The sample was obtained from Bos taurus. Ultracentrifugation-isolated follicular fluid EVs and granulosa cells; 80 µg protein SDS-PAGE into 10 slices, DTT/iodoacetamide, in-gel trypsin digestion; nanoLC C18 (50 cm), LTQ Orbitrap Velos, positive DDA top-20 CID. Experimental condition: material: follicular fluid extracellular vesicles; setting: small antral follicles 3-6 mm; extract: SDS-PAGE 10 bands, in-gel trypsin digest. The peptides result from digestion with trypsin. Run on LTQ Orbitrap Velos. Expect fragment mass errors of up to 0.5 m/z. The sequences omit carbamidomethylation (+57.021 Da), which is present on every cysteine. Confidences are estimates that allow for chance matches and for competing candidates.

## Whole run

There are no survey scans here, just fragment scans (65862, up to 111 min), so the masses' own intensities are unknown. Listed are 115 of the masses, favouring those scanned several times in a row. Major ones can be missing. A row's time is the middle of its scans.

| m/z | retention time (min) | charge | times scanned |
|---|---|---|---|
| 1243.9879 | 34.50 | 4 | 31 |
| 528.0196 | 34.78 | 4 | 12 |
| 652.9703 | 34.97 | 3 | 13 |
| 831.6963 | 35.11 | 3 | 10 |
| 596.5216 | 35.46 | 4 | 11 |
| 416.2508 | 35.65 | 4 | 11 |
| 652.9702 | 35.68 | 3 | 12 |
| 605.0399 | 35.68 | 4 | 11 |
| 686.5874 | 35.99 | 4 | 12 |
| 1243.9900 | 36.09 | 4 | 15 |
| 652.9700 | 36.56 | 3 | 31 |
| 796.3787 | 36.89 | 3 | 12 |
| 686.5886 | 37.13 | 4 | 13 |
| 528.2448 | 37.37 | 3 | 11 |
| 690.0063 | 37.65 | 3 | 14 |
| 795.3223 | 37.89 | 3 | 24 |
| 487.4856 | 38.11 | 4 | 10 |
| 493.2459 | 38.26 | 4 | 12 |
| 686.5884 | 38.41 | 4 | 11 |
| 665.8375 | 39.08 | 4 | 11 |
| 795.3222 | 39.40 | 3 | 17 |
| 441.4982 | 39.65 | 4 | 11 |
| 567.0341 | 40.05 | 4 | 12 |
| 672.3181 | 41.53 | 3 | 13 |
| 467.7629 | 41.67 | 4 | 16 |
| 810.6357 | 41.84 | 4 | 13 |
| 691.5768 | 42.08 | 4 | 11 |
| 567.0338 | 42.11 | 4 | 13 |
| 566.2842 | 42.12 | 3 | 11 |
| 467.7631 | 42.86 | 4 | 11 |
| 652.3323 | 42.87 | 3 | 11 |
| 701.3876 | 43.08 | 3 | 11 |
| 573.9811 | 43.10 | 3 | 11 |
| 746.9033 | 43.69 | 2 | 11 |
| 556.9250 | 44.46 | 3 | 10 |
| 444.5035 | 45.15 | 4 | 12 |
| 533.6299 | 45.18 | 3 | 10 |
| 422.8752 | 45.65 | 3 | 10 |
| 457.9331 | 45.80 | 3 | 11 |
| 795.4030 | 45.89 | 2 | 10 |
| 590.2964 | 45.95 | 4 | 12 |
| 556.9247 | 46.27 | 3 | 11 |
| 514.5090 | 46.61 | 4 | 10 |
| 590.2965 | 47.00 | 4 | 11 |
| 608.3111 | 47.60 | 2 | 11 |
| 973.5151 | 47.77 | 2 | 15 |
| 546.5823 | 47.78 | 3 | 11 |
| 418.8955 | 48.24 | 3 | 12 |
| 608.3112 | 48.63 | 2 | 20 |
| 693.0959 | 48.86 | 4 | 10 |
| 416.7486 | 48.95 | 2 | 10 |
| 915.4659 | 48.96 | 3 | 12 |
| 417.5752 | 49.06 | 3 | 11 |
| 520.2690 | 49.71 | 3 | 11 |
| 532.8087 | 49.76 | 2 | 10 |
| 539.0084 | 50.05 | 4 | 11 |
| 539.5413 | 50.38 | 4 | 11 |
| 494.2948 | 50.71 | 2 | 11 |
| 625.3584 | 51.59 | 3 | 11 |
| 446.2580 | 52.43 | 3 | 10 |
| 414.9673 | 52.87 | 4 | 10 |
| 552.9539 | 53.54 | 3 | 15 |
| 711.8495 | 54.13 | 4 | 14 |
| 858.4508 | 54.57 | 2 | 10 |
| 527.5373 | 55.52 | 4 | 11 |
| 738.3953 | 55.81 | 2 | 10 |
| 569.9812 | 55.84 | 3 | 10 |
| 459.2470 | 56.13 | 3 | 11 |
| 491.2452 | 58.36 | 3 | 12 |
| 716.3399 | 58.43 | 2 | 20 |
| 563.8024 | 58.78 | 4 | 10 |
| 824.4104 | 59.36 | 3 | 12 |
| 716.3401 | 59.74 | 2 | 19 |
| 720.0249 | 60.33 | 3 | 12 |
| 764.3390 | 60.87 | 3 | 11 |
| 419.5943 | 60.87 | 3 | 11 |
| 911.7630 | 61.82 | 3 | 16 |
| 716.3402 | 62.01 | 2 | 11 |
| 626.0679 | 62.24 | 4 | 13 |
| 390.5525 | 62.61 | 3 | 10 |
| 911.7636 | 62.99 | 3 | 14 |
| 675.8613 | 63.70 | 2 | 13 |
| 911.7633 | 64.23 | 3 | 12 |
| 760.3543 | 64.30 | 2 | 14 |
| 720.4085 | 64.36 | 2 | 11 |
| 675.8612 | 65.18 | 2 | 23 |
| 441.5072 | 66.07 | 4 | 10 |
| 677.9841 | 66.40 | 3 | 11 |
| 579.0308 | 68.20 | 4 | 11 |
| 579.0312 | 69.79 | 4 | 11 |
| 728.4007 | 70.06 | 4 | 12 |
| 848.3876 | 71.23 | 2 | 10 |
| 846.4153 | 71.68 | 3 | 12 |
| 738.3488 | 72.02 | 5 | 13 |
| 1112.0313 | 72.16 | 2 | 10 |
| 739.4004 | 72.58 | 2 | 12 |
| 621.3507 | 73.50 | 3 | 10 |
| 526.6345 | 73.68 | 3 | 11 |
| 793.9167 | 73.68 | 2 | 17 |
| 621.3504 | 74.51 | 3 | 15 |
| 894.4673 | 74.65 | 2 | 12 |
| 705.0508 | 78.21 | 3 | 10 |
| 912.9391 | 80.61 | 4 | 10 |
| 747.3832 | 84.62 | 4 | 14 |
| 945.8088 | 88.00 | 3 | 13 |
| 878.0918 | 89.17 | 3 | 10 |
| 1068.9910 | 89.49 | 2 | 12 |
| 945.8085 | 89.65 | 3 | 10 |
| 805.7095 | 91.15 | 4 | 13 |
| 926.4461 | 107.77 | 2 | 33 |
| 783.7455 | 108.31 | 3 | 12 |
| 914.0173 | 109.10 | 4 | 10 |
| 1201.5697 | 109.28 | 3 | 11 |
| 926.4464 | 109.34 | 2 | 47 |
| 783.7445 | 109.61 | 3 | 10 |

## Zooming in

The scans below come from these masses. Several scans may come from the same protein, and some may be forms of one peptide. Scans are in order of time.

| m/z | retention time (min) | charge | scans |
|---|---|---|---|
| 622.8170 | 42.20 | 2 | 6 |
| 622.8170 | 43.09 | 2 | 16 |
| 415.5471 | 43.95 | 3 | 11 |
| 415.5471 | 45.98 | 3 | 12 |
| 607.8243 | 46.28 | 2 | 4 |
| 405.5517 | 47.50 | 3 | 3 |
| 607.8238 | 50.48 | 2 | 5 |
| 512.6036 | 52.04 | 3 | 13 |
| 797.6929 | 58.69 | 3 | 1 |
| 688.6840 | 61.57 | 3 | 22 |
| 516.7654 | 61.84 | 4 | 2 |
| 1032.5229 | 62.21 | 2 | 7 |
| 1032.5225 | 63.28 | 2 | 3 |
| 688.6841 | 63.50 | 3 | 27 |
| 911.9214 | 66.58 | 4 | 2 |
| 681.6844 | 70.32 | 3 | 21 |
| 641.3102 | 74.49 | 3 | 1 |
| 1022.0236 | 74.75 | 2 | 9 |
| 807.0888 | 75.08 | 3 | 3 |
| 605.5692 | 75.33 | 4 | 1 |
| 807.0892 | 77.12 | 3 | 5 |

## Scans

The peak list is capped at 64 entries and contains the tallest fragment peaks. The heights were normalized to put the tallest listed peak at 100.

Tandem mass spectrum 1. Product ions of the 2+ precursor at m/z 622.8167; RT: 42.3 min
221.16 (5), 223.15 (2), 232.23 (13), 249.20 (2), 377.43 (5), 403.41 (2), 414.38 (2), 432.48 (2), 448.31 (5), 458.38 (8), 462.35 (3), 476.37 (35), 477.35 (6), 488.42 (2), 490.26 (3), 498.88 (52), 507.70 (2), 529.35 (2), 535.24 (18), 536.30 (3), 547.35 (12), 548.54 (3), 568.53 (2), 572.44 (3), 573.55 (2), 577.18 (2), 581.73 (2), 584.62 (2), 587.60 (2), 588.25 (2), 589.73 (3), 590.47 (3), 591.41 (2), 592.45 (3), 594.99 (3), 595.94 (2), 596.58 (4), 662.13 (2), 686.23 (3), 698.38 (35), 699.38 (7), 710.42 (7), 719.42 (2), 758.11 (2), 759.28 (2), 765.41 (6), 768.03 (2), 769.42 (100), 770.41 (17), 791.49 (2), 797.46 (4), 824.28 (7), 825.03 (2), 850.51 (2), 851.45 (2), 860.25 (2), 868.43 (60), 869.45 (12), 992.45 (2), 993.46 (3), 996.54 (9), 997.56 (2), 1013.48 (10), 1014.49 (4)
Annotation: {"y2+ +GR": 232.23, "y5+ +STD": 535.24, "y6+ +Y": 698.38, "y7+ +A": 769.42, "y8+ +V": 868.43, "y9+ +K": 996.54, "y9++": 498.88, "y10++ +F": 572.44, "b2+ +TF": 249.20, "b4+ +KV": 476.37, "b5+ +A": 547.35, "b6+ +Y": 710.42, "b7+ +S": 797.46, "b9+ +TD": 1013.48, "y8-H2O+": 850.51, "b4-H2O+": 458.38, "b5-H2O+": 529.35, "a2+": 221.16, "b4+ isotope": 477.35, "y5+ isotope": 536.30, "b5+ isotope": 548.54, "y6+ isotope": 699.38, "y7+ isotope": 770.41, "y8+ isotope": 869.45, "y9+ isotope": 997.56, "b9+ isotope": 1014.49}
Possible identities:
1. TFKVAYSTDGR (near certain)
From: Lactadherin (MFGE8, Q95114)

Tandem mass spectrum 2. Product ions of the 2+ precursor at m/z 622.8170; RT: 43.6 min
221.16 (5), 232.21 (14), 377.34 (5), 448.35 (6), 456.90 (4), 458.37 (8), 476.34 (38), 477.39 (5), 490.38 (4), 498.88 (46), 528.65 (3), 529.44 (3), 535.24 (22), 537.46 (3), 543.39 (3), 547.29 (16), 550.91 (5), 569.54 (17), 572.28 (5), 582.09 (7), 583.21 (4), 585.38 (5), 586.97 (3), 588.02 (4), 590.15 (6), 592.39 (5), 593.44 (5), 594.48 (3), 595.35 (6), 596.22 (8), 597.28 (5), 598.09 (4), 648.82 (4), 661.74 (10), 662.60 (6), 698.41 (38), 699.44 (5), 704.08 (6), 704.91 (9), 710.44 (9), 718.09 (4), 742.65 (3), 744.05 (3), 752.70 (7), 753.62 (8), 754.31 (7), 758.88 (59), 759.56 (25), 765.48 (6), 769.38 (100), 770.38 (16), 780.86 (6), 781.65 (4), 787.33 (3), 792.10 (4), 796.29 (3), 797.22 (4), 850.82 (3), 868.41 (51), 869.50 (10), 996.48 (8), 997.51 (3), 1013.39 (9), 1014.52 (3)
Same precursor as scan 1. Shared peaks include that scan's b9+, y2+, y5+, y6+, y7+, y8+, y9++ and y10++.
Annotation: {"y2+ +GR": 232.21, "y5+ +STD": 535.24, "y6+ +Y": 698.41, "y7+ +A": 769.38, "y8+ +V": 868.41, "y9++ +K": 498.88, "y10++ +F": 572.28, "b3+ +TFK": 377.34, "b4+ +V": 476.34, "b5+ +A": 547.29, "b6+ +Y": 710.44, "b9+ +STD": 1013.39, "b4-H2O+": 458.37, "b5-H2O+": 529.44, "a2+": 221.16, "b4+ isotope": 477.39, "y6+ isotope": 699.44, "y7+ isotope": 770.38, "y8+ isotope": 869.50, "b9+ isotope": 1014.52}
Possible identities:
1. TFKVAYSTDGR (near certain)
From: Lactadherin (MFGE8, Q95114)

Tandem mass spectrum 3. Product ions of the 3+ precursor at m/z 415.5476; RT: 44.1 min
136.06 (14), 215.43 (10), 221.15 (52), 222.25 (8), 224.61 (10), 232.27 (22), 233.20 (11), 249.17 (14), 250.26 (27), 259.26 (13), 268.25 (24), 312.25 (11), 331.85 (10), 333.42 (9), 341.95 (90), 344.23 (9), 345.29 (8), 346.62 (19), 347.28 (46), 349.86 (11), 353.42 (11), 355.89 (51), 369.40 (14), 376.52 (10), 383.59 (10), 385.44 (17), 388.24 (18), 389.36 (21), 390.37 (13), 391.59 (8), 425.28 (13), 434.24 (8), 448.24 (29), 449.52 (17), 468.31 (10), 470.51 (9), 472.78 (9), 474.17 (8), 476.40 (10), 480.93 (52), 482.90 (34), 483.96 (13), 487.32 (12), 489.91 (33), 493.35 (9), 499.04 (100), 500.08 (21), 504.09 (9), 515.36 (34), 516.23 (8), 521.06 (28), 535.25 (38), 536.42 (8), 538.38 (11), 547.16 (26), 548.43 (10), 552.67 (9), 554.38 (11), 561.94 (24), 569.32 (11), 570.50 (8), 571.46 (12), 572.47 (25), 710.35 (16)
Same neutral mass as scan 2, in a different charge state. Shared peaks include scan 2's b4+, b6+, y2+, y5+, y9++ and y10++.
Annotation: {"y2+ +GR": 232.27, "y3+ +D": 347.28, "y4+ +T": 448.24, "y5+ +S": 535.25, "y5++": 268.25, "y6++ +Y": 349.86, "y7++ +A": 385.44, "y9++ +KV": 499.04, "y10++ +F": 572.47, "b2+ +TF": 249.17, "b4+ +KV": 476.40, "b6+ +AY": 710.35, "b6++": 355.89, "a2+": 221.15, "Y immonium": 136.06, "y5+ isotope": 536.42}
Possible identities:
1. TFKVAYSTDGR (near certain)
From: Lactadherin (MFGE8, Q95114)

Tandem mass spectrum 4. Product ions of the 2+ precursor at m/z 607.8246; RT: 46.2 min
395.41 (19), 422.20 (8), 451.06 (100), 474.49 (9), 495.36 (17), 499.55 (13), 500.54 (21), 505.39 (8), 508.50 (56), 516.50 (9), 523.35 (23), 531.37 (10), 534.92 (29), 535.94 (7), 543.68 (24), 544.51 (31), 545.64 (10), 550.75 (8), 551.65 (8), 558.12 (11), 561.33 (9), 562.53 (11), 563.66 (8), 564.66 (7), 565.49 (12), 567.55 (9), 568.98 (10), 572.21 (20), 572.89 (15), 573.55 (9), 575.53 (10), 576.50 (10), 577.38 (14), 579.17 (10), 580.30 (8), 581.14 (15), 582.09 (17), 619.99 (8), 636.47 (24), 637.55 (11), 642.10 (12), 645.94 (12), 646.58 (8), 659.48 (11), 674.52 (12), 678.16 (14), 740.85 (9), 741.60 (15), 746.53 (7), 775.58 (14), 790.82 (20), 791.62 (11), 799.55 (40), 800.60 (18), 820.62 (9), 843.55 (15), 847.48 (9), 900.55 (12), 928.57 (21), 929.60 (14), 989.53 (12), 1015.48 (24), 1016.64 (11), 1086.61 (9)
Annotation: {"y3+ +TFK": 395.41, "y4+ +K": 523.35, "y5+ +L": 636.47, "y6+ +Y": 799.55, "y7+ +E": 928.57, "y8++ +A": 500.54, "y9+ +S": 1086.61, "y4-H2O+": 505.39, "b6-H2O+": 561.33, "y5+ isotope": 637.55, "y6+ isotope": 800.60, "y7+ isotope": 929.60}
Possible identities:
1. AGSAEYLKTFK (near certain)
From: Lactadherin (MFGE8, Q95114)

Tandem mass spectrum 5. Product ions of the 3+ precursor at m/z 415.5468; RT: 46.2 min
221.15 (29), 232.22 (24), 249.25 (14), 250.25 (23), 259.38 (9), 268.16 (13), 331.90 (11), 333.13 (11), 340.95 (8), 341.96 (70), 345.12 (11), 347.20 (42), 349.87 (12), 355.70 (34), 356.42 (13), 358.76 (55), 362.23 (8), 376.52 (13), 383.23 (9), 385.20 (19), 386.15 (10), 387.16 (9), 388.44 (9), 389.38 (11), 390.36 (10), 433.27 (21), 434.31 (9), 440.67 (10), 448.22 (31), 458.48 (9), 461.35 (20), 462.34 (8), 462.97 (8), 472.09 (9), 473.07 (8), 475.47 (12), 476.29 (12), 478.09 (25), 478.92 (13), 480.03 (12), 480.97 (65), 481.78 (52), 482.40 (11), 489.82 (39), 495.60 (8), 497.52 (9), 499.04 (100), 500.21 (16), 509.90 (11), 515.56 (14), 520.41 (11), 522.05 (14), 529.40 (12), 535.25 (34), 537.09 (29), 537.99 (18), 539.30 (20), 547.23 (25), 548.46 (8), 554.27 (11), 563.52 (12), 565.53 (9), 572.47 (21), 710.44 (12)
The same neutral mass as scan 1, at another charge, but 4 min later. Shared peaks include that scan's b6+, y2+, y5+, y9++ and y10++.
Annotation: {"y2+ +GR": 232.22, "y3+ +D": 347.20, "y4+ +T": 448.22, "y5+ +S": 535.25, "y5++": 268.16, "y6++ +Y": 349.87, "y7++ +A": 385.20, "y9++ +KV": 499.04, "y10++ +F": 572.47, "b6+": 710.44, "b6++": 355.70, "a2+": 221.15}
Possible identities:
1. TFKVAYSTDGR (near certain)
From: Lactadherin (MFGE8, Q95114)

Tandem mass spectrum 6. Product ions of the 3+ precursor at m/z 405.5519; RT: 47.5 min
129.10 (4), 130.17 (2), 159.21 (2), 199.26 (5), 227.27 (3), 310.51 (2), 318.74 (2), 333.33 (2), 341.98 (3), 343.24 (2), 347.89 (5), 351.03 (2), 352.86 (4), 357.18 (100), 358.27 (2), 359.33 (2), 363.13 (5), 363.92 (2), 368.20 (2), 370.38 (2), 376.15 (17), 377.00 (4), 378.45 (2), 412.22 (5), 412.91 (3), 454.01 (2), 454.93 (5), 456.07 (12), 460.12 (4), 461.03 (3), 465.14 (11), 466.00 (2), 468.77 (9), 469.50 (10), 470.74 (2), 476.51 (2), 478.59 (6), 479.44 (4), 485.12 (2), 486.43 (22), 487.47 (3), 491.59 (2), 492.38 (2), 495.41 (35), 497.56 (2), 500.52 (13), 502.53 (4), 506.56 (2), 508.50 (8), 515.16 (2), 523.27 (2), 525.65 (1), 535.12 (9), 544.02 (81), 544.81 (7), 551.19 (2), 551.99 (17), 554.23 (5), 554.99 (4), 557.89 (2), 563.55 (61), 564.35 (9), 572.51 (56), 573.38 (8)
Annotation: {"y4+": 523.27, "y7++ +EYL": 465.14, "y8++ +A": 500.52, "y9++ +S": 544.02, "y10++ +G": 572.51, "b10++ or y9-H2O++": 535.12}
Possible identities:
1. AGSAEYLKTFK (near certain)
From: Lactadherin (MFGE8, Q95114)

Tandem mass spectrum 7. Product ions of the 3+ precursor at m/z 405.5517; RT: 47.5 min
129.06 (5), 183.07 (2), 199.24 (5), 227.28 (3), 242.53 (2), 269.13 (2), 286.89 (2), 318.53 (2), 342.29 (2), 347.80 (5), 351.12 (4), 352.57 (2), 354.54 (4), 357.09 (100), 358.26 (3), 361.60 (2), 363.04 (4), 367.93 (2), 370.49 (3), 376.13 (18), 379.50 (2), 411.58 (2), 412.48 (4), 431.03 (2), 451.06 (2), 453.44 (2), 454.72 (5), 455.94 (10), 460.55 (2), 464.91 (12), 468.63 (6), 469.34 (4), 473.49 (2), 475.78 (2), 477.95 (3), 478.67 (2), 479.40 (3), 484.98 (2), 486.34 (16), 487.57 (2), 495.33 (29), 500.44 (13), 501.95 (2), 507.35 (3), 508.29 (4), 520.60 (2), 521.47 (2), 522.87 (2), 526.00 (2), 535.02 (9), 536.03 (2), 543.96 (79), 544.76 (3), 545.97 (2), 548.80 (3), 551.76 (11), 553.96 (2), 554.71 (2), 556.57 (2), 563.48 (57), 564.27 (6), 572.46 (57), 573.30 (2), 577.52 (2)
The same precursor as scan 6 and at about the same time. The peaks in common include scan 6's y7++, y8++, y9++ and y10++.
Annotation: {"y7++": 464.91, "y8++ +A": 500.44, "y9++ +S": 543.96, "y10++ +G": 572.46, "y7-H2O++": 455.94, "y10-H2O++": 563.48, "b10++ or y9-H2O++": 535.02}
Possible identities:
1. AGSAEYLKTFK (near certain)
From: Lactadherin (MFGE8, Q95114)

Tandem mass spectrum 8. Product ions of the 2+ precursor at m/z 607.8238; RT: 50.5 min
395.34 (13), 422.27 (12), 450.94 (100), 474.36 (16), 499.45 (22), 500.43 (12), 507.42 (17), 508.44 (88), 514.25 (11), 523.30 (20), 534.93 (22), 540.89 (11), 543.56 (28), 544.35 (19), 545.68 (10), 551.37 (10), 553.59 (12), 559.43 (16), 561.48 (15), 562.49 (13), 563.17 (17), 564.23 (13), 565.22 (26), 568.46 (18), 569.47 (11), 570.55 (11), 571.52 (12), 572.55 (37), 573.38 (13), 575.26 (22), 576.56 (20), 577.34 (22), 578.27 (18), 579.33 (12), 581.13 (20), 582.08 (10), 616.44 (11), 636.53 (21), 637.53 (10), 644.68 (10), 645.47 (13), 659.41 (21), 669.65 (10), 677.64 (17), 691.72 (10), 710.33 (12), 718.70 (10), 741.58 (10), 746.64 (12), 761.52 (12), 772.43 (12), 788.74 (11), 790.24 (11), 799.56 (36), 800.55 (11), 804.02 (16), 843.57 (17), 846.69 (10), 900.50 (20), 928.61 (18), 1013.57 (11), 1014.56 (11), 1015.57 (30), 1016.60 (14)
Same precursor as scan 4, but 4 min later. Shared peaks include that scan's y3+, y4+, y5+, y6+ and y7+.
Annotation: {"y3+ +TFK": 395.34, "y4+ +K": 523.30, "y5+ +L": 636.53, "y6+ +Y": 799.56, "y7+ +E": 928.61, "y10++ +GSA": 572.55, "y5+ isotope": 637.53, "y6+ isotope": 800.55}
Possible identities:
1. AGSAEYLKTFK (near certain)
From: Lactadherin (MFGE8, Q95114)

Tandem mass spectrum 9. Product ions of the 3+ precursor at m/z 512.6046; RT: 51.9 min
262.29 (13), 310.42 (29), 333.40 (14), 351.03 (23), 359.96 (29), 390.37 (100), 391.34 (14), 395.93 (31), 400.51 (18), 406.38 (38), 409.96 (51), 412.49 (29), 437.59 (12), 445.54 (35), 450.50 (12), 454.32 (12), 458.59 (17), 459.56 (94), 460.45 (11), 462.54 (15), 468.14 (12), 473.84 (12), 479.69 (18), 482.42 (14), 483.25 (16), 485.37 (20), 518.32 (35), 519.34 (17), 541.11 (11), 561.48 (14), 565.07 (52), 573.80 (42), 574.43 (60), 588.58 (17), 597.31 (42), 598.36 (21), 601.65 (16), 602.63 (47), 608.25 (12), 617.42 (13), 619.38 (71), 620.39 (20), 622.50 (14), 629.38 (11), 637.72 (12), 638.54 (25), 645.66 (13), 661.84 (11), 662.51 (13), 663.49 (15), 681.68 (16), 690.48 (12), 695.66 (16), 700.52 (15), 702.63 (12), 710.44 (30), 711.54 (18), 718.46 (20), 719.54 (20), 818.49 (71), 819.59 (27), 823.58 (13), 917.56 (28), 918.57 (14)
Annotation: {"y2+ +SR": 262.29, "y4+ +GA": 390.37, "y5+ +Q": 518.32, "y6+ +T": 619.38, "y7+ +V": 718.46, "y7++": 359.96, "b7+": 818.49, "b7++": 409.96, "b8+ +V": 917.56, "b8++": 459.56, "b10++ +TQ": 573.80, "b11++ +G": 602.63, "b13++ +AS": 681.68, "b10-H2O++": 565.07, "y4+ isotope": 391.34, "y6+ isotope": 620.39, "b7+ isotope": 819.59, "b8+ isotope": 918.57}
Possible identities:
1. KM(ox)WVTGVVTQGASR (very likely)
From: Lactadherin (MFGE8, Q95114)

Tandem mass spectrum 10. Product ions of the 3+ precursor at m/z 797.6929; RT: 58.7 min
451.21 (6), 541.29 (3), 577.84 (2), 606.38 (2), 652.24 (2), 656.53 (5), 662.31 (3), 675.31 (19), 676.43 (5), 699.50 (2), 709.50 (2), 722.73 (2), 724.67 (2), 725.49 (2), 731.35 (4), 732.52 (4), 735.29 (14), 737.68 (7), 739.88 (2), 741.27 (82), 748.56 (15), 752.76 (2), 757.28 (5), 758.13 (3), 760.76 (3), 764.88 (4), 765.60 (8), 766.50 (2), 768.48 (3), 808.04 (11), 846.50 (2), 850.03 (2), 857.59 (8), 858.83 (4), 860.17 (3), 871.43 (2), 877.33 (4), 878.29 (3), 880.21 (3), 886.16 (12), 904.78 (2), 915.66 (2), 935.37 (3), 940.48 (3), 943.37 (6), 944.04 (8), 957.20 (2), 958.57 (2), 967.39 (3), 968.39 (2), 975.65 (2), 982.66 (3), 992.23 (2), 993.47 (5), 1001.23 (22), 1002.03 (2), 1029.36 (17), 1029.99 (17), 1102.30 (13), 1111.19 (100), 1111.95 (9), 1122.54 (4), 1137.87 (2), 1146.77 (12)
Annotation: {"y14++": 808.04, "y15++ +V": 857.59, "y16++ +G": 886.16, "y18++ +DD": 1001.23, "y19++ +G": 1029.36, "y20++ +Y": 1111.19, "y20+++": 741.27, "y21++ +A": 1146.77, "y13-H2O++": 748.56, "y20-H2O++ or y20-NH3++": 1102.30}
Possible identities:
1. VAYGDDGVTWTEYKDPGSSESK (very likely)
From: a variant or close relative of Lactadherin (MFGE8, Q95114)

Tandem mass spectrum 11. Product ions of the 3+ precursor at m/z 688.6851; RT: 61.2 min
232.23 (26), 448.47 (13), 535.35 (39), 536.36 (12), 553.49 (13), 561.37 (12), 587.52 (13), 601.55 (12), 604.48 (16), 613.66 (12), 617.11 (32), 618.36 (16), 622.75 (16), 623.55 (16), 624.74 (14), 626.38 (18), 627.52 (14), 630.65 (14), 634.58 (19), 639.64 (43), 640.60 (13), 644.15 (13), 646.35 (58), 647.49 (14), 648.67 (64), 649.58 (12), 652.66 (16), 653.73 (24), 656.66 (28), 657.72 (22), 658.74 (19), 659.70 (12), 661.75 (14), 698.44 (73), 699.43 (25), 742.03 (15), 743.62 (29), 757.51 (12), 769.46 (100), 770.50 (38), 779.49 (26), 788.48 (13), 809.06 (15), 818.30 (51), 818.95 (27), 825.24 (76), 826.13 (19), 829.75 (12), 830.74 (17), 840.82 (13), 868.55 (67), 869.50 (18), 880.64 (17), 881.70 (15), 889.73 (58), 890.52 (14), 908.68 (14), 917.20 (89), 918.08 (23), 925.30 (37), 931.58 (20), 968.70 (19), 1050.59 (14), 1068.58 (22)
Compared with scan 3, the neutral mass is about 819.41 Da heavier. Shared peaks include that scan's y2+ and y5+. Moved by the same mass: scan 3's b2+ to 1068.58 (b10+ here).
Annotation: {"y2+ +GR": 232.23, "y5+ +STD": 535.35, "y6+ +Y": 698.44, "y7+ +A": 769.46, "y8+ +V": 868.55, "y13++": 743.62, "y14++ +Y": 825.24, "y15++ +E": 889.73, "y16++ +A": 925.30, "y16+++": 617.11, "y17++ +S": 968.70, "y17+++": 646.35, "b10+": 1068.58, "b12++ +KV": 648.67, "b15++ +AYS": 809.06, "b17++ +TD": 917.20, "b6-H2O+": 561.37, "b10-H2O+": 1050.59, "b12-H2O++": 639.64, "y5+ isotope": 536.36, "y6+ isotope": 699.43, "y7+ isotope": 770.50, "y8+ isotope": 869.50}
Possible identities:
1. AGSAEYLKTFKVAYSTDGR (near certain)
From: Lactadherin (MFGE8, Q95114)

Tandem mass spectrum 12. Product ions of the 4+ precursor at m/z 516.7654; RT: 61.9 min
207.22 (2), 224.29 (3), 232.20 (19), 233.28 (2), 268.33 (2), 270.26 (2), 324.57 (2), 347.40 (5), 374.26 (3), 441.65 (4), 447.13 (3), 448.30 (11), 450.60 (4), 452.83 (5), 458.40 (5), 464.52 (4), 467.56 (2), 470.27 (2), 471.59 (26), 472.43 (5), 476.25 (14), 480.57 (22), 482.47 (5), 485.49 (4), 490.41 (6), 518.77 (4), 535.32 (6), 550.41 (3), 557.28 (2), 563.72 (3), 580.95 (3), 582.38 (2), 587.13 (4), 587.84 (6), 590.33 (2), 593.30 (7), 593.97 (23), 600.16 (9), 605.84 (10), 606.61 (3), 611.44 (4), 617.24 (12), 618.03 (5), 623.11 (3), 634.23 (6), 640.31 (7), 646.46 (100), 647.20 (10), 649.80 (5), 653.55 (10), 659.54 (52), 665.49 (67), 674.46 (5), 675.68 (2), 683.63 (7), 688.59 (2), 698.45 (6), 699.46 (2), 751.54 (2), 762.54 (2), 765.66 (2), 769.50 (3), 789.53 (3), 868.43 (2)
The same neutral mass as scan 11, at another charge. Shared peaks include that scan's y2+, y5+, y6+, y7+, y8+, y16+++ and y17+++.
Annotation: {"y2+ +GR": 232.20, "y4+ +TD": 448.30, "y5+ +S": 535.32, "y6+ +Y": 698.45, "y7+ +A": 769.50, "y8+ +V": 868.43, "y16+++": 617.24, "y17+++ +S": 646.46, "y18+++ +G": 665.49, "y6+ isotope": 699.46}
Possible identities:
1. AGSAEYLKTFKVAYSTDGR (near certain)
From: Lactadherin (MFGE8, Q95114)

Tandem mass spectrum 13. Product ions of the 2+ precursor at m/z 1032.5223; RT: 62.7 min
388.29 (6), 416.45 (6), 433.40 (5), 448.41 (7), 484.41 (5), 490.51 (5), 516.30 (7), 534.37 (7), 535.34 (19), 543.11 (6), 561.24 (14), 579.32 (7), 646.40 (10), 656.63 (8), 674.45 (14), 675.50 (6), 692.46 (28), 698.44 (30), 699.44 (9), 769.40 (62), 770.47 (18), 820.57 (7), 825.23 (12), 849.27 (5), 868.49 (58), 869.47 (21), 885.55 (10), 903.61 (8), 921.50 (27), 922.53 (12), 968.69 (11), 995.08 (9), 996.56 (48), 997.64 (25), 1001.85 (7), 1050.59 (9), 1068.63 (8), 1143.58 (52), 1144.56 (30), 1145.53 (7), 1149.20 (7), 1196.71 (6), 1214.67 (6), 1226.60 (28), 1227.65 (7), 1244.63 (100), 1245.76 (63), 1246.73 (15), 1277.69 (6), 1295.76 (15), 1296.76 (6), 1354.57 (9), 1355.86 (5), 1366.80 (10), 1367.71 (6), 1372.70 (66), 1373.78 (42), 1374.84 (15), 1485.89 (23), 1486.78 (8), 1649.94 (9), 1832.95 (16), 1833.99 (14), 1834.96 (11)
The same neutral mass as scan 12, in a different charge state. Recurring here: that scan's y4+, y5+, y6+, y7+ and y8+.
Annotation: {"y4+": 448.41, "y5+ +S": 535.34, "y6+ +Y": 698.44, "y7+ +A": 769.40, "y8+ +V": 868.49, "y9+ +K": 996.56, "y10+ +F": 1143.58, "y11+ +T": 1244.63, "y12+ +K": 1372.70, "y13+ +L": 1485.89, "y14++ +Y": 825.23, "y17++ +SAE": 968.69, "b6+": 579.32, "b7+ +L": 692.46, "b8+ +K": 820.57, "b9+ +T": 921.50, "b10+ +F": 1068.63, "b11+ +K": 1196.71, "b12+ +V": 1295.76, "b13+ +A": 1366.80, "b17+": 1832.95, "y11-H2O+": 1226.60, "y12-NH3+": 1355.86, "b6-H2O+": 561.24, "b7-H2O+": 674.45, "b9-H2O+": 903.61, "b10-H2O+": 1050.59, "b12-H2O+": 1277.69, "a5+": 388.29, "b7-H2O+ isotope": 675.50, "y6+ isotope": 699.44, "y7+ isotope": 770.47, "y8+ isotope": 869.47, "b9+ isotope": 922.53, "y9+ isotope": 997.64, "y10+ isotope": 1144.56, "y11+ isotope": 1245.76, "b12+ isotope": 1296.76, "b13+ isotope": 1367.71, "y12+ isotope": 1373.78, "y13+ isotope": 1486.78, "b17+ isotope": 1833.99}
Possible identities:
1. AGSAEYLKTFKVAYSTDGR (near certain)
From: Lactadherin (MFGE8, Q95114)

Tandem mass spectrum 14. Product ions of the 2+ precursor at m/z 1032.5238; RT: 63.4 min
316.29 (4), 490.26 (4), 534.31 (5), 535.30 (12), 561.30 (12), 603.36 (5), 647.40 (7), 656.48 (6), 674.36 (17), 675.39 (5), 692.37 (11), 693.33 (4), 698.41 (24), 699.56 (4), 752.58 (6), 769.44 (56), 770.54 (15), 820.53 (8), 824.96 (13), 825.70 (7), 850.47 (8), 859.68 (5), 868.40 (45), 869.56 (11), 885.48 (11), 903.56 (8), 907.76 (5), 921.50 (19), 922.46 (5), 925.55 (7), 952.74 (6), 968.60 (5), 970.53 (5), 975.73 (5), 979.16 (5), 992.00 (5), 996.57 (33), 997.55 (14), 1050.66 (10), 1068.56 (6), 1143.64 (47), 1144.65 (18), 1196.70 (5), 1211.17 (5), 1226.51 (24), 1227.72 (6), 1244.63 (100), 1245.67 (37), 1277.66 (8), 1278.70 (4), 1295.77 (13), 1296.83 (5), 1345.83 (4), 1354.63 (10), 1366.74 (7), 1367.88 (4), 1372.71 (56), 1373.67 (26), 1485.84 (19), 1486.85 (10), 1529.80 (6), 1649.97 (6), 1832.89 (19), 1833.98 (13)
The same neutral mass as scan 11, in a different charge state, but 2 min later. The peaks in common include that scan's b10+, y5+, y6+, y7+, y8+, y14++ and y17++.
Annotation: {"y5+": 535.30, "y6+ +Y": 698.41, "y7+ +A": 769.44, "y8+ +V": 868.40, "y9+ +K": 996.57, "y10+ +F": 1143.64, "y11+ +T": 1244.63, "y12+ +K": 1372.71, "y13+ +L": 1485.84, "y14++ +Y": 824.96, "y17++ +SAE": 968.60, "b7+": 692.37, "b8+ +K": 820.53, "b9+ +T": 921.50, "b10+ +F": 1068.56, "b11+ +K": 1196.70, "b12+ +V": 1295.77, "b13+ +A": 1366.74, "b14+ +Y": 1529.80, "b17+ +STD": 1832.89, "y8-H2O+": 850.47, "b6-H2O+": 561.30, "b7-H2O+": 674.36, "b9-H2O+": 903.56, "b10-H2O+": 1050.66, "b12-H2O+": 1277.66, "b7+ isotope": 693.33, "y6+ isotope": 699.56, "y7+ isotope": 770.54, "y8+ isotope": 869.56, "b9+ isotope": 922.46, "y9+ isotope": 997.55, "y10+ isotope": 1144.65, "y11+ isotope": 1245.67, "b12+ isotope": 1296.83, "b13+ isotope": 1367.88, "y12+ isotope": 1373.67, "y13+ isotope": 1486.85, "b17+ isotope": 1833.98}
Possible identities:
1. AGSAEYLKTFKVAYSTDGR (near certain)
From: Lactadherin (MFGE8, Q95114)

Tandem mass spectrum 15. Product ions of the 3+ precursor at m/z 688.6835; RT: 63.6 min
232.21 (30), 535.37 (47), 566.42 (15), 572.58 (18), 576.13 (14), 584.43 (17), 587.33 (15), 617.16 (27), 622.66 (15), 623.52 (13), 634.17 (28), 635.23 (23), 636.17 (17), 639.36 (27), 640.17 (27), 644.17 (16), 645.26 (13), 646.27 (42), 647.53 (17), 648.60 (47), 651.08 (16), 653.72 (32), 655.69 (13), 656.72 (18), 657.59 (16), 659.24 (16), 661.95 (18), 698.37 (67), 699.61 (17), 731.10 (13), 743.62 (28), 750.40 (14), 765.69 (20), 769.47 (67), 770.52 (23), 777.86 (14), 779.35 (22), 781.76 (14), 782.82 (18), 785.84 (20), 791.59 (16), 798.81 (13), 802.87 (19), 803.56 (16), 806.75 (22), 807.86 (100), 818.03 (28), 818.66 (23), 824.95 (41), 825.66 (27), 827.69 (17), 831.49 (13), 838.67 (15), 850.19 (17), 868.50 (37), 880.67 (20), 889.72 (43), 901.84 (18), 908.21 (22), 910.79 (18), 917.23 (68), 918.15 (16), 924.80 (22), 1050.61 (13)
The same neutral mass as scan 13, in a different charge state. Shared peaks include that scan's y5+, y6+, y7+, y8+ and y14++.
Annotation: {"y2+ +GR": 232.21, "y5+ +STD": 535.37, "y6+ +Y": 698.37, "y7+ +A": 769.47, "y8+ +V": 868.50, "y10++ +FK": 572.58, "y13++ +LKT": 743.62, "y14++ +Y": 824.95, "y15++ +E": 889.72, "y17+++ +SA": 646.27, "b12++": 648.60, "b14++ +AY": 765.69, "b17++ +STD": 917.23, "b10-H2O+": 1050.61, "b17-H2O++": 908.21, "y7+ isotope": 770.52}
Possible identities:
1. AGSAEYLKTFKVAYSTDGR (near certain)
From: Lactadherin (MFGE8, Q95114)

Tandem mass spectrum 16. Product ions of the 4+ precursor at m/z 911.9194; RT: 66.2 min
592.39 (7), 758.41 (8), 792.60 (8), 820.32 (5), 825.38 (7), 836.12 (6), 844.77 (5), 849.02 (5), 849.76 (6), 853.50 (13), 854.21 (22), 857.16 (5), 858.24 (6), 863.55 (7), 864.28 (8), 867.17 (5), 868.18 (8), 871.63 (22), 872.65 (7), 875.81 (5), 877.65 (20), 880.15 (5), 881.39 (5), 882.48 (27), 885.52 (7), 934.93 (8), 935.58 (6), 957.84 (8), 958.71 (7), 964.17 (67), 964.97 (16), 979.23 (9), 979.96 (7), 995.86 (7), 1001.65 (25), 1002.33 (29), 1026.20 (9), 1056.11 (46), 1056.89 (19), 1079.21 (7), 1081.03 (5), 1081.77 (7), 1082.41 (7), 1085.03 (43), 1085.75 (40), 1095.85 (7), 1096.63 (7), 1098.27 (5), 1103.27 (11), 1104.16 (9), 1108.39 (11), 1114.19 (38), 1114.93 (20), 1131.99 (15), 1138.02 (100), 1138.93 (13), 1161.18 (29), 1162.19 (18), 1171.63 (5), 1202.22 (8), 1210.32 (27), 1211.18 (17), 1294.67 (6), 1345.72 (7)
Annotation: {"y6+": 592.39, "y16++": 871.63, "y17++ +K": 935.58, "y18++ +S": 979.23, "y26+++": 964.17, "y27+++ +L": 1001.65, "y28+++ +Y": 1056.11, "y29+++ +S": 1085.03, "y30+++ +S": 1114.19, "y31+++ +A": 1138.02}
Possible identities:
1. YAASSYLSLTDSDWKSKGSYSCEVTHEGSTVTK (near certain)
From: Ig-like domain-containing protein (A0A3Q1LT19)

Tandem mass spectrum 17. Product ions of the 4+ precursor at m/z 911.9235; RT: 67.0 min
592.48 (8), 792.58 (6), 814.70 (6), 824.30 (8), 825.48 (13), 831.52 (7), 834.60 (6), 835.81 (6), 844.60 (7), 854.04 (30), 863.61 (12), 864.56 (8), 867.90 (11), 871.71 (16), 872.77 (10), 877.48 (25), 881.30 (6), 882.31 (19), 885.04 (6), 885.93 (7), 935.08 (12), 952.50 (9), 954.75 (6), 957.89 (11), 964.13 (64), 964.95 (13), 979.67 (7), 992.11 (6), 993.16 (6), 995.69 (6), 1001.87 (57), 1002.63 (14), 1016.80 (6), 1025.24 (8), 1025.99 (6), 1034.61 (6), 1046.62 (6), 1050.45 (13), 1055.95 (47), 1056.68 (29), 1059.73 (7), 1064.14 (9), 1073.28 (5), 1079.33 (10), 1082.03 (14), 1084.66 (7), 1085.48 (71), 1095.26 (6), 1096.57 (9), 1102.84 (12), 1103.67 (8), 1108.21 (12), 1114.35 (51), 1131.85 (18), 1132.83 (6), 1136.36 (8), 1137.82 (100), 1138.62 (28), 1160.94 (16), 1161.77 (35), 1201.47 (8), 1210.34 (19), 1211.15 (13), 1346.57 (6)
The same precursor as scan 16. The peaks in common include scan 16's y6+, y16++, y26+++, y27+++, y28+++ and y31+++.
Annotation: {"y6+": 592.48, "y16++": 871.71, "y20++": 1136.36, "y26+++": 964.13, "y27+++ +L": 1001.87, "y28+++ +Y": 1055.95, "y31+++ +ASS": 1137.82, "b17++": 952.50, "b8-H2O+ or y22+++": 825.48}
Possible identities:
1. YAASSYLSLTDSDWKSKGSYSCEVTHEGSTVTK (very likely)
From: Ig-like domain-containing protein (A0A3Q1LT19)

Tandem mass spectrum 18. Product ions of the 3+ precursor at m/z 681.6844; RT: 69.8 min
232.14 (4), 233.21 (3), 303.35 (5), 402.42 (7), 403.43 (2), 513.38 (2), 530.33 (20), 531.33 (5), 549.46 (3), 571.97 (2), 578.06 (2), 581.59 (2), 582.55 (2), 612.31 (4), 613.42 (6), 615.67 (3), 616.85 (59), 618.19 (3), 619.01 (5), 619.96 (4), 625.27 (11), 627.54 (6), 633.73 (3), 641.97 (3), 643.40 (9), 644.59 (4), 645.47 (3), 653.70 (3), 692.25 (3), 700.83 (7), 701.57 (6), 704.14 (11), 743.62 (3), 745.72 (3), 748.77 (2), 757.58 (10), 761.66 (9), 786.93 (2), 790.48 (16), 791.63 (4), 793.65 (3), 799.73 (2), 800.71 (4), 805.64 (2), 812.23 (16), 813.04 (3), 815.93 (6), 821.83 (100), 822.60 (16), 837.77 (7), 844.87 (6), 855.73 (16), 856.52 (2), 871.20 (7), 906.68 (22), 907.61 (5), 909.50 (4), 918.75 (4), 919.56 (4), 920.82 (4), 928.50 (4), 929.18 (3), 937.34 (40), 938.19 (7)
Annotation: {"y2+ +GR": 232.14, "y5+ +QVA": 530.33, "y6+ +I": 643.40, "y7+ +F": 790.48, "y12++": 704.14, "y13++ +D": 761.66, "y14++ +T": 812.23, "y15++ +S": 855.73, "y16++ +Y": 937.34, "b12++": 700.83, "b13++ +I": 757.58, "b14++ +Q": 821.83, "b16++ +VA": 906.68, "y16+++ or y6-H2O+": 625.27, "y5+ isotope": 531.33, "y6+ isotope": 644.59, "y7+ isotope": 791.63}
Possible identities:
1. VAYSTDGRQFQFIQVAGR (near certain)
From: Lactadherin (MFGE8, Q95114)

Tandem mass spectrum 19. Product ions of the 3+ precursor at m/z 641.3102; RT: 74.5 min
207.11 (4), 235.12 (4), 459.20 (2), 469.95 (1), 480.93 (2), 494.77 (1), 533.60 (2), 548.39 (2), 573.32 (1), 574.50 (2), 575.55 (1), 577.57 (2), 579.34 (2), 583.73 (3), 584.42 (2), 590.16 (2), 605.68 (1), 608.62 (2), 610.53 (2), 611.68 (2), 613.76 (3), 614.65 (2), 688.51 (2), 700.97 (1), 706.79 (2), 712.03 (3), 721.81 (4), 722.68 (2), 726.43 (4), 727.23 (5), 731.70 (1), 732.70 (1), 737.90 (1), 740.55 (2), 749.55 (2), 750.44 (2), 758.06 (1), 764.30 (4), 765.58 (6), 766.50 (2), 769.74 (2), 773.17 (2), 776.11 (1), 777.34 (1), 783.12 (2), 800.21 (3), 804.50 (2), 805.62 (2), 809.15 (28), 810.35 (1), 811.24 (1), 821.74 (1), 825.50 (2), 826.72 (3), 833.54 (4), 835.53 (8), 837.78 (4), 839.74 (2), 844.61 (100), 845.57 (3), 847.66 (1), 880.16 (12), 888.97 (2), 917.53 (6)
Annotation: {"y10++": 583.73, "y12++ +YL": 721.81, "y13++ +S": 765.58, "y14++ +S": 809.15, "y15++ +A": 844.61, "y16++ +A": 880.16, "b2+ +YA": 235.12, "y15-H2O++": 835.53, "a2+": 207.11}
Possible identities:
1. YAASSYLSLTDSDWKSK (near certain)
From: Ig-like domain-containing protein (A0A3Q1LT19)

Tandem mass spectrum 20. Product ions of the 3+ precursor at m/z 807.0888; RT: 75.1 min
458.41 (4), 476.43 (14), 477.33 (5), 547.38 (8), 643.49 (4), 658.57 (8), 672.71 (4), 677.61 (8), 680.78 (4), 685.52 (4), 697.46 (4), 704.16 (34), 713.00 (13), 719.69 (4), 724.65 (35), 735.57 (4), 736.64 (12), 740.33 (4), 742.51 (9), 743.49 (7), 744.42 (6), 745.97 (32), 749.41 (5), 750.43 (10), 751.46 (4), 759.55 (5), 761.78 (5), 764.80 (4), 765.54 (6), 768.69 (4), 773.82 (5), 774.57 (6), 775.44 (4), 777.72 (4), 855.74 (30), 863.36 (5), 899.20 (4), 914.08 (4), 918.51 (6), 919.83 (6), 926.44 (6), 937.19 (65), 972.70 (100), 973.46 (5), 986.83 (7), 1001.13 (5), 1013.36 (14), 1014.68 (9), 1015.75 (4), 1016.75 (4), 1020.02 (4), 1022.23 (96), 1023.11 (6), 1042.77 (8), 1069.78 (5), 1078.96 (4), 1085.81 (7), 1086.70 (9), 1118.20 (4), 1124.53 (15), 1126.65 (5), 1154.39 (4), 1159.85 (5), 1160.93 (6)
Relative to scan 18, this peptide measures about 376.21 Da heavier. The peaks in common include scan 18's y6+, y12++, y15++ and y16++.
Annotation: {"y6+": 643.49, "y8+ +QF": 918.51, "y12++": 704.16, "y15++ +STD": 855.74, "y16++ +Y": 937.19, "y17++ +A": 972.70, "y18++ +V": 1022.23, "y19+++ +K": 724.65, "b4+": 476.43, "b5+ +A": 547.38, "b13-H2O++": 742.51, "b9+ or y18-H2O++": 1013.36, "b4+ isotope": 477.33}
Possible identities:
1. TFKVAYSTDGRQFQFIQVAGR (near certain)
From: Lactadherin (MFGE8, Q95114)

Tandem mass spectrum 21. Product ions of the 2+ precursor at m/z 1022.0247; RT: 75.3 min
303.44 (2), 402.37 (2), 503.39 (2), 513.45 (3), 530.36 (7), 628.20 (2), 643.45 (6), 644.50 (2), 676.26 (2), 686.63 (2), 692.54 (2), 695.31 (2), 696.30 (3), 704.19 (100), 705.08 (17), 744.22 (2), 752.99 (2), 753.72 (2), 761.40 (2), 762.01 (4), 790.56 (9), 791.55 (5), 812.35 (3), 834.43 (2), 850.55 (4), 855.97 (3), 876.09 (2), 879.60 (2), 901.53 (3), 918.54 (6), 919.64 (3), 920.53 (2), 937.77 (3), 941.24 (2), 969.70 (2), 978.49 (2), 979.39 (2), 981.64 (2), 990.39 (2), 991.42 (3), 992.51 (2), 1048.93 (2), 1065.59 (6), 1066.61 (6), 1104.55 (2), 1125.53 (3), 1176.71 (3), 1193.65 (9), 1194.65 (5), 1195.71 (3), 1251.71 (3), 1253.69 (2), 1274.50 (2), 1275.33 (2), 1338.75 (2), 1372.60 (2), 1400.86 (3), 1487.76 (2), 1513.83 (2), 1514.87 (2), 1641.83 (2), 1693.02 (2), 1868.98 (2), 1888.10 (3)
The same neutral mass as scan 18, in a different charge state, but 5 min later. Recurring here: scan 18's y5+, y6+, y7+ and y12++.
Annotation: {"y4+": 402.37, "y5+ +Q": 530.36, "y6+ +I": 643.45, "y7+ +F": 790.56, "y8+ +Q": 918.54, "y9+ +F": 1065.59, "y10+ +Q": 1193.65, "y12++ +GR": 704.19, "b8+": 850.55, "b9+ +Q": 978.49, "b10+ +F": 1125.53, "b11+ +Q": 1253.69, "b12+ +F": 1400.86, "b13+ +I": 1513.83, "b14+ +Q": 1641.83, "b17+ +VAG": 1868.98, "y5-NH3+": 513.45, "y8-NH3+": 901.53, "y10-NH3+": 1176.71, "b7-H2O+": 676.26, "y6+ isotope": 644.50, "y7+ isotope": 791.55, "y8+ isotope": 919.64, "y10+ isotope": 1194.65, "b13+ isotope": 1514.87}
Possible identities:
1. VAYSTDGRQFQFIQVAGR (near certain)
From: Lactadherin (MFGE8, Q95114)

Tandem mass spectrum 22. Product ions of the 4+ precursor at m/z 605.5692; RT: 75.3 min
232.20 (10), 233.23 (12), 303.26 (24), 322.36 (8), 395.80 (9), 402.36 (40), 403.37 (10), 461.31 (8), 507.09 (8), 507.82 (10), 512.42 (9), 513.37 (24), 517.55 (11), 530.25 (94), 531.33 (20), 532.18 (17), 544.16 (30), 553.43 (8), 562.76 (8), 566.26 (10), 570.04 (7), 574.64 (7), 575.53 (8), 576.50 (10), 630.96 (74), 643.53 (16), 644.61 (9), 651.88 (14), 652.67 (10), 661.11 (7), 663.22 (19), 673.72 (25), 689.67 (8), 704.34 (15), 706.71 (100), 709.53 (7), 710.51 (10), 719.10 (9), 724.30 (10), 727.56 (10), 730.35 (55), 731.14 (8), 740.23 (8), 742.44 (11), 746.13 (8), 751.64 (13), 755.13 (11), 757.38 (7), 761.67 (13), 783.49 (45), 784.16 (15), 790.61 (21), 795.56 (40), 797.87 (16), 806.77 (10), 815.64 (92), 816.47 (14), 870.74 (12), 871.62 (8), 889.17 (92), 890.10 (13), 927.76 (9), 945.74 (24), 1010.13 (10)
Relative to scan 21, this peptide measures about 376.21 Da heavier. The peaks in common include scan 21's y4+, y5+, y6+, y7+ and y12++.
Annotation: {"y2+ +GR": 232.20, "y3+ +A": 303.26, "y4+ +V": 402.36, "y5+ +Q": 530.25, "y6+ +I": 643.53, "y6++": 322.36, "y7+ +F": 790.61, "y7++": 395.80, "y12++": 704.34, "y13++ +D": 761.67, "b6+": 710.51, "b13++": 751.64, "b14++ +Q": 815.64, "b14+++": 544.16, "b15++ +F": 889.17, "b16++ +I": 945.74, "b16+++": 630.96, "b18+++ +QV": 706.71, "b19+++ +A": 730.35, "y5-H2O+": 512.42, "y5-NH3+": 513.37, "b13-H2O++": 742.44, "y4+ isotope": 403.37, "y5+ isotope": 531.33, "y6+ isotope": 644.61}
Possible identities:
1. TFKVAYSTDGRQFQFIQVAGR (near certain)
From: Lactadherin (MFGE8, Q95114)

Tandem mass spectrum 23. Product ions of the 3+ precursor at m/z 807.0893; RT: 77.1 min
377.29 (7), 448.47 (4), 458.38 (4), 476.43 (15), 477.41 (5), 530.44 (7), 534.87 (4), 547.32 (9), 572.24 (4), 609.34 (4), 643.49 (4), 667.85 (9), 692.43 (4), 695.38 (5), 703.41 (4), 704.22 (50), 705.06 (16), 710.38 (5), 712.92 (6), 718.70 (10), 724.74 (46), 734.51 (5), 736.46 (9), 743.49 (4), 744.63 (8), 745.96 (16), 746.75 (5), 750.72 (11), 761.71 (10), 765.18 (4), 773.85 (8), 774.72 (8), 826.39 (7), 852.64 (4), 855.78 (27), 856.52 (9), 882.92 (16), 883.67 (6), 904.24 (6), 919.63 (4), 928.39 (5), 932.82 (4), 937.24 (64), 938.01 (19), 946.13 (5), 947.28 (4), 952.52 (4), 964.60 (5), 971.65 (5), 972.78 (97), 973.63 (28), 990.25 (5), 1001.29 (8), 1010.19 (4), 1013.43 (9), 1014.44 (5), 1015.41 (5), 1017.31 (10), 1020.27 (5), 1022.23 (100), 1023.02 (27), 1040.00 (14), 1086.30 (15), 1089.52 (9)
Same precursor as scan 20, but 2 min later. The peaks in common include that scan's b5+, y6+, y12++, y15++, y16++, y17++, y18++ and y19+++.
Annotation: {"y6+": 643.49, "y12++": 704.22, "y13++ +D": 761.71, "y15++ +ST": 855.78, "y16++ +Y": 937.24, "y17++ +A": 972.78, "y18++ +V": 1022.23, "y19++ +K": 1086.30, "y19+++": 724.74, "b3+ +TFK": 377.29, "b4+ +V": 476.43, "b5+ +A": 547.32, "b6+ +Y": 710.38, "b9+ +STD": 1013.43, "b6-H2O+": 692.43, "b4+ isotope": 477.41, "b9+ isotope": 1014.44}
Possible identities:
1. TFKVAYSTDGRQFQFIQVAGR (very likely)
From: Lactadherin (MFGE8, Q95114)

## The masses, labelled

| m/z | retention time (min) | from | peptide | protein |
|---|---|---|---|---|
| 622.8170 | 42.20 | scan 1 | TFKVAYSTDGR | MFGE8 |
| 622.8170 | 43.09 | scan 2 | TFKVAYSTDGR | MFGE8 |
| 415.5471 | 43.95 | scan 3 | TFKVAYSTDGR | MFGE8 |
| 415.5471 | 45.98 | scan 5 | TFKVAYSTDGR | MFGE8 |
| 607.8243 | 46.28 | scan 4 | AGSAEYLKTFK | MFGE8 |
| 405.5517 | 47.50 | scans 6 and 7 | AGSAEYLKTFK | MFGE8 |
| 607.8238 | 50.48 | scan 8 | AGSAEYLKTFK | MFGE8 |
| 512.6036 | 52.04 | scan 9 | KM(ox)WVTGVVTQGASR | MFGE8 |
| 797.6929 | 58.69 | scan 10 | VAYGDDGVTWTEYKDPGSSESK | a variant or close relative of MFGE8 |
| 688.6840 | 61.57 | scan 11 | AGSAEYLKTFKVAYSTDGR | MFGE8 |
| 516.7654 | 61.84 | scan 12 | AGSAEYLKTFKVAYSTDGR | MFGE8 |
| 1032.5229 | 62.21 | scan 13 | AGSAEYLKTFKVAYSTDGR | MFGE8 |
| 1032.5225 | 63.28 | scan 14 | AGSAEYLKTFKVAYSTDGR | MFGE8 |
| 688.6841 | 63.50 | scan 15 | AGSAEYLKTFKVAYSTDGR | MFGE8 |
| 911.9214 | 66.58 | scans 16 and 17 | YAASSYLSLTDSDWKSKGSYSCEVTHEGSTVTK | Ig-like domain-containing protein (A0A3Q1LT19) |
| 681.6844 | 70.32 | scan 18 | VAYSTDGRQFQFIQVAGR | MFGE8 |
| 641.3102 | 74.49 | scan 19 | YAASSYLSLTDSDWKSK | Ig-like domain-containing protein (A0A3Q1LT19) |
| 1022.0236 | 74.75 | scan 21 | VAYSTDGRQFQFIQVAGR | MFGE8 |
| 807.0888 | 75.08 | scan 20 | TFKVAYSTDGRQFQFIQVAGR | MFGE8 |
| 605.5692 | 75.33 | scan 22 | TFKVAYSTDGRQFQFIQVAGR | MFGE8 |
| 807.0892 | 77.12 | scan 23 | TFKVAYSTDGRQFQFIQVAGR | MFGE8 |

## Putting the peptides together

- Scans 1, 2, 3, 4, 5, 6, 7, 8, 9, 10, 11, 12, 13, 14, 15, 18, 20, 21, 22 and 23: 7 peptides of Lactadherin (MFGE8, Q95114) or of its close relatives.
- Scans 16, 17 and 19: 2 peptides of Ig-like domain-containing protein (A0A3Q1LT19). These scans cover residues 66-98 of its 106 residues.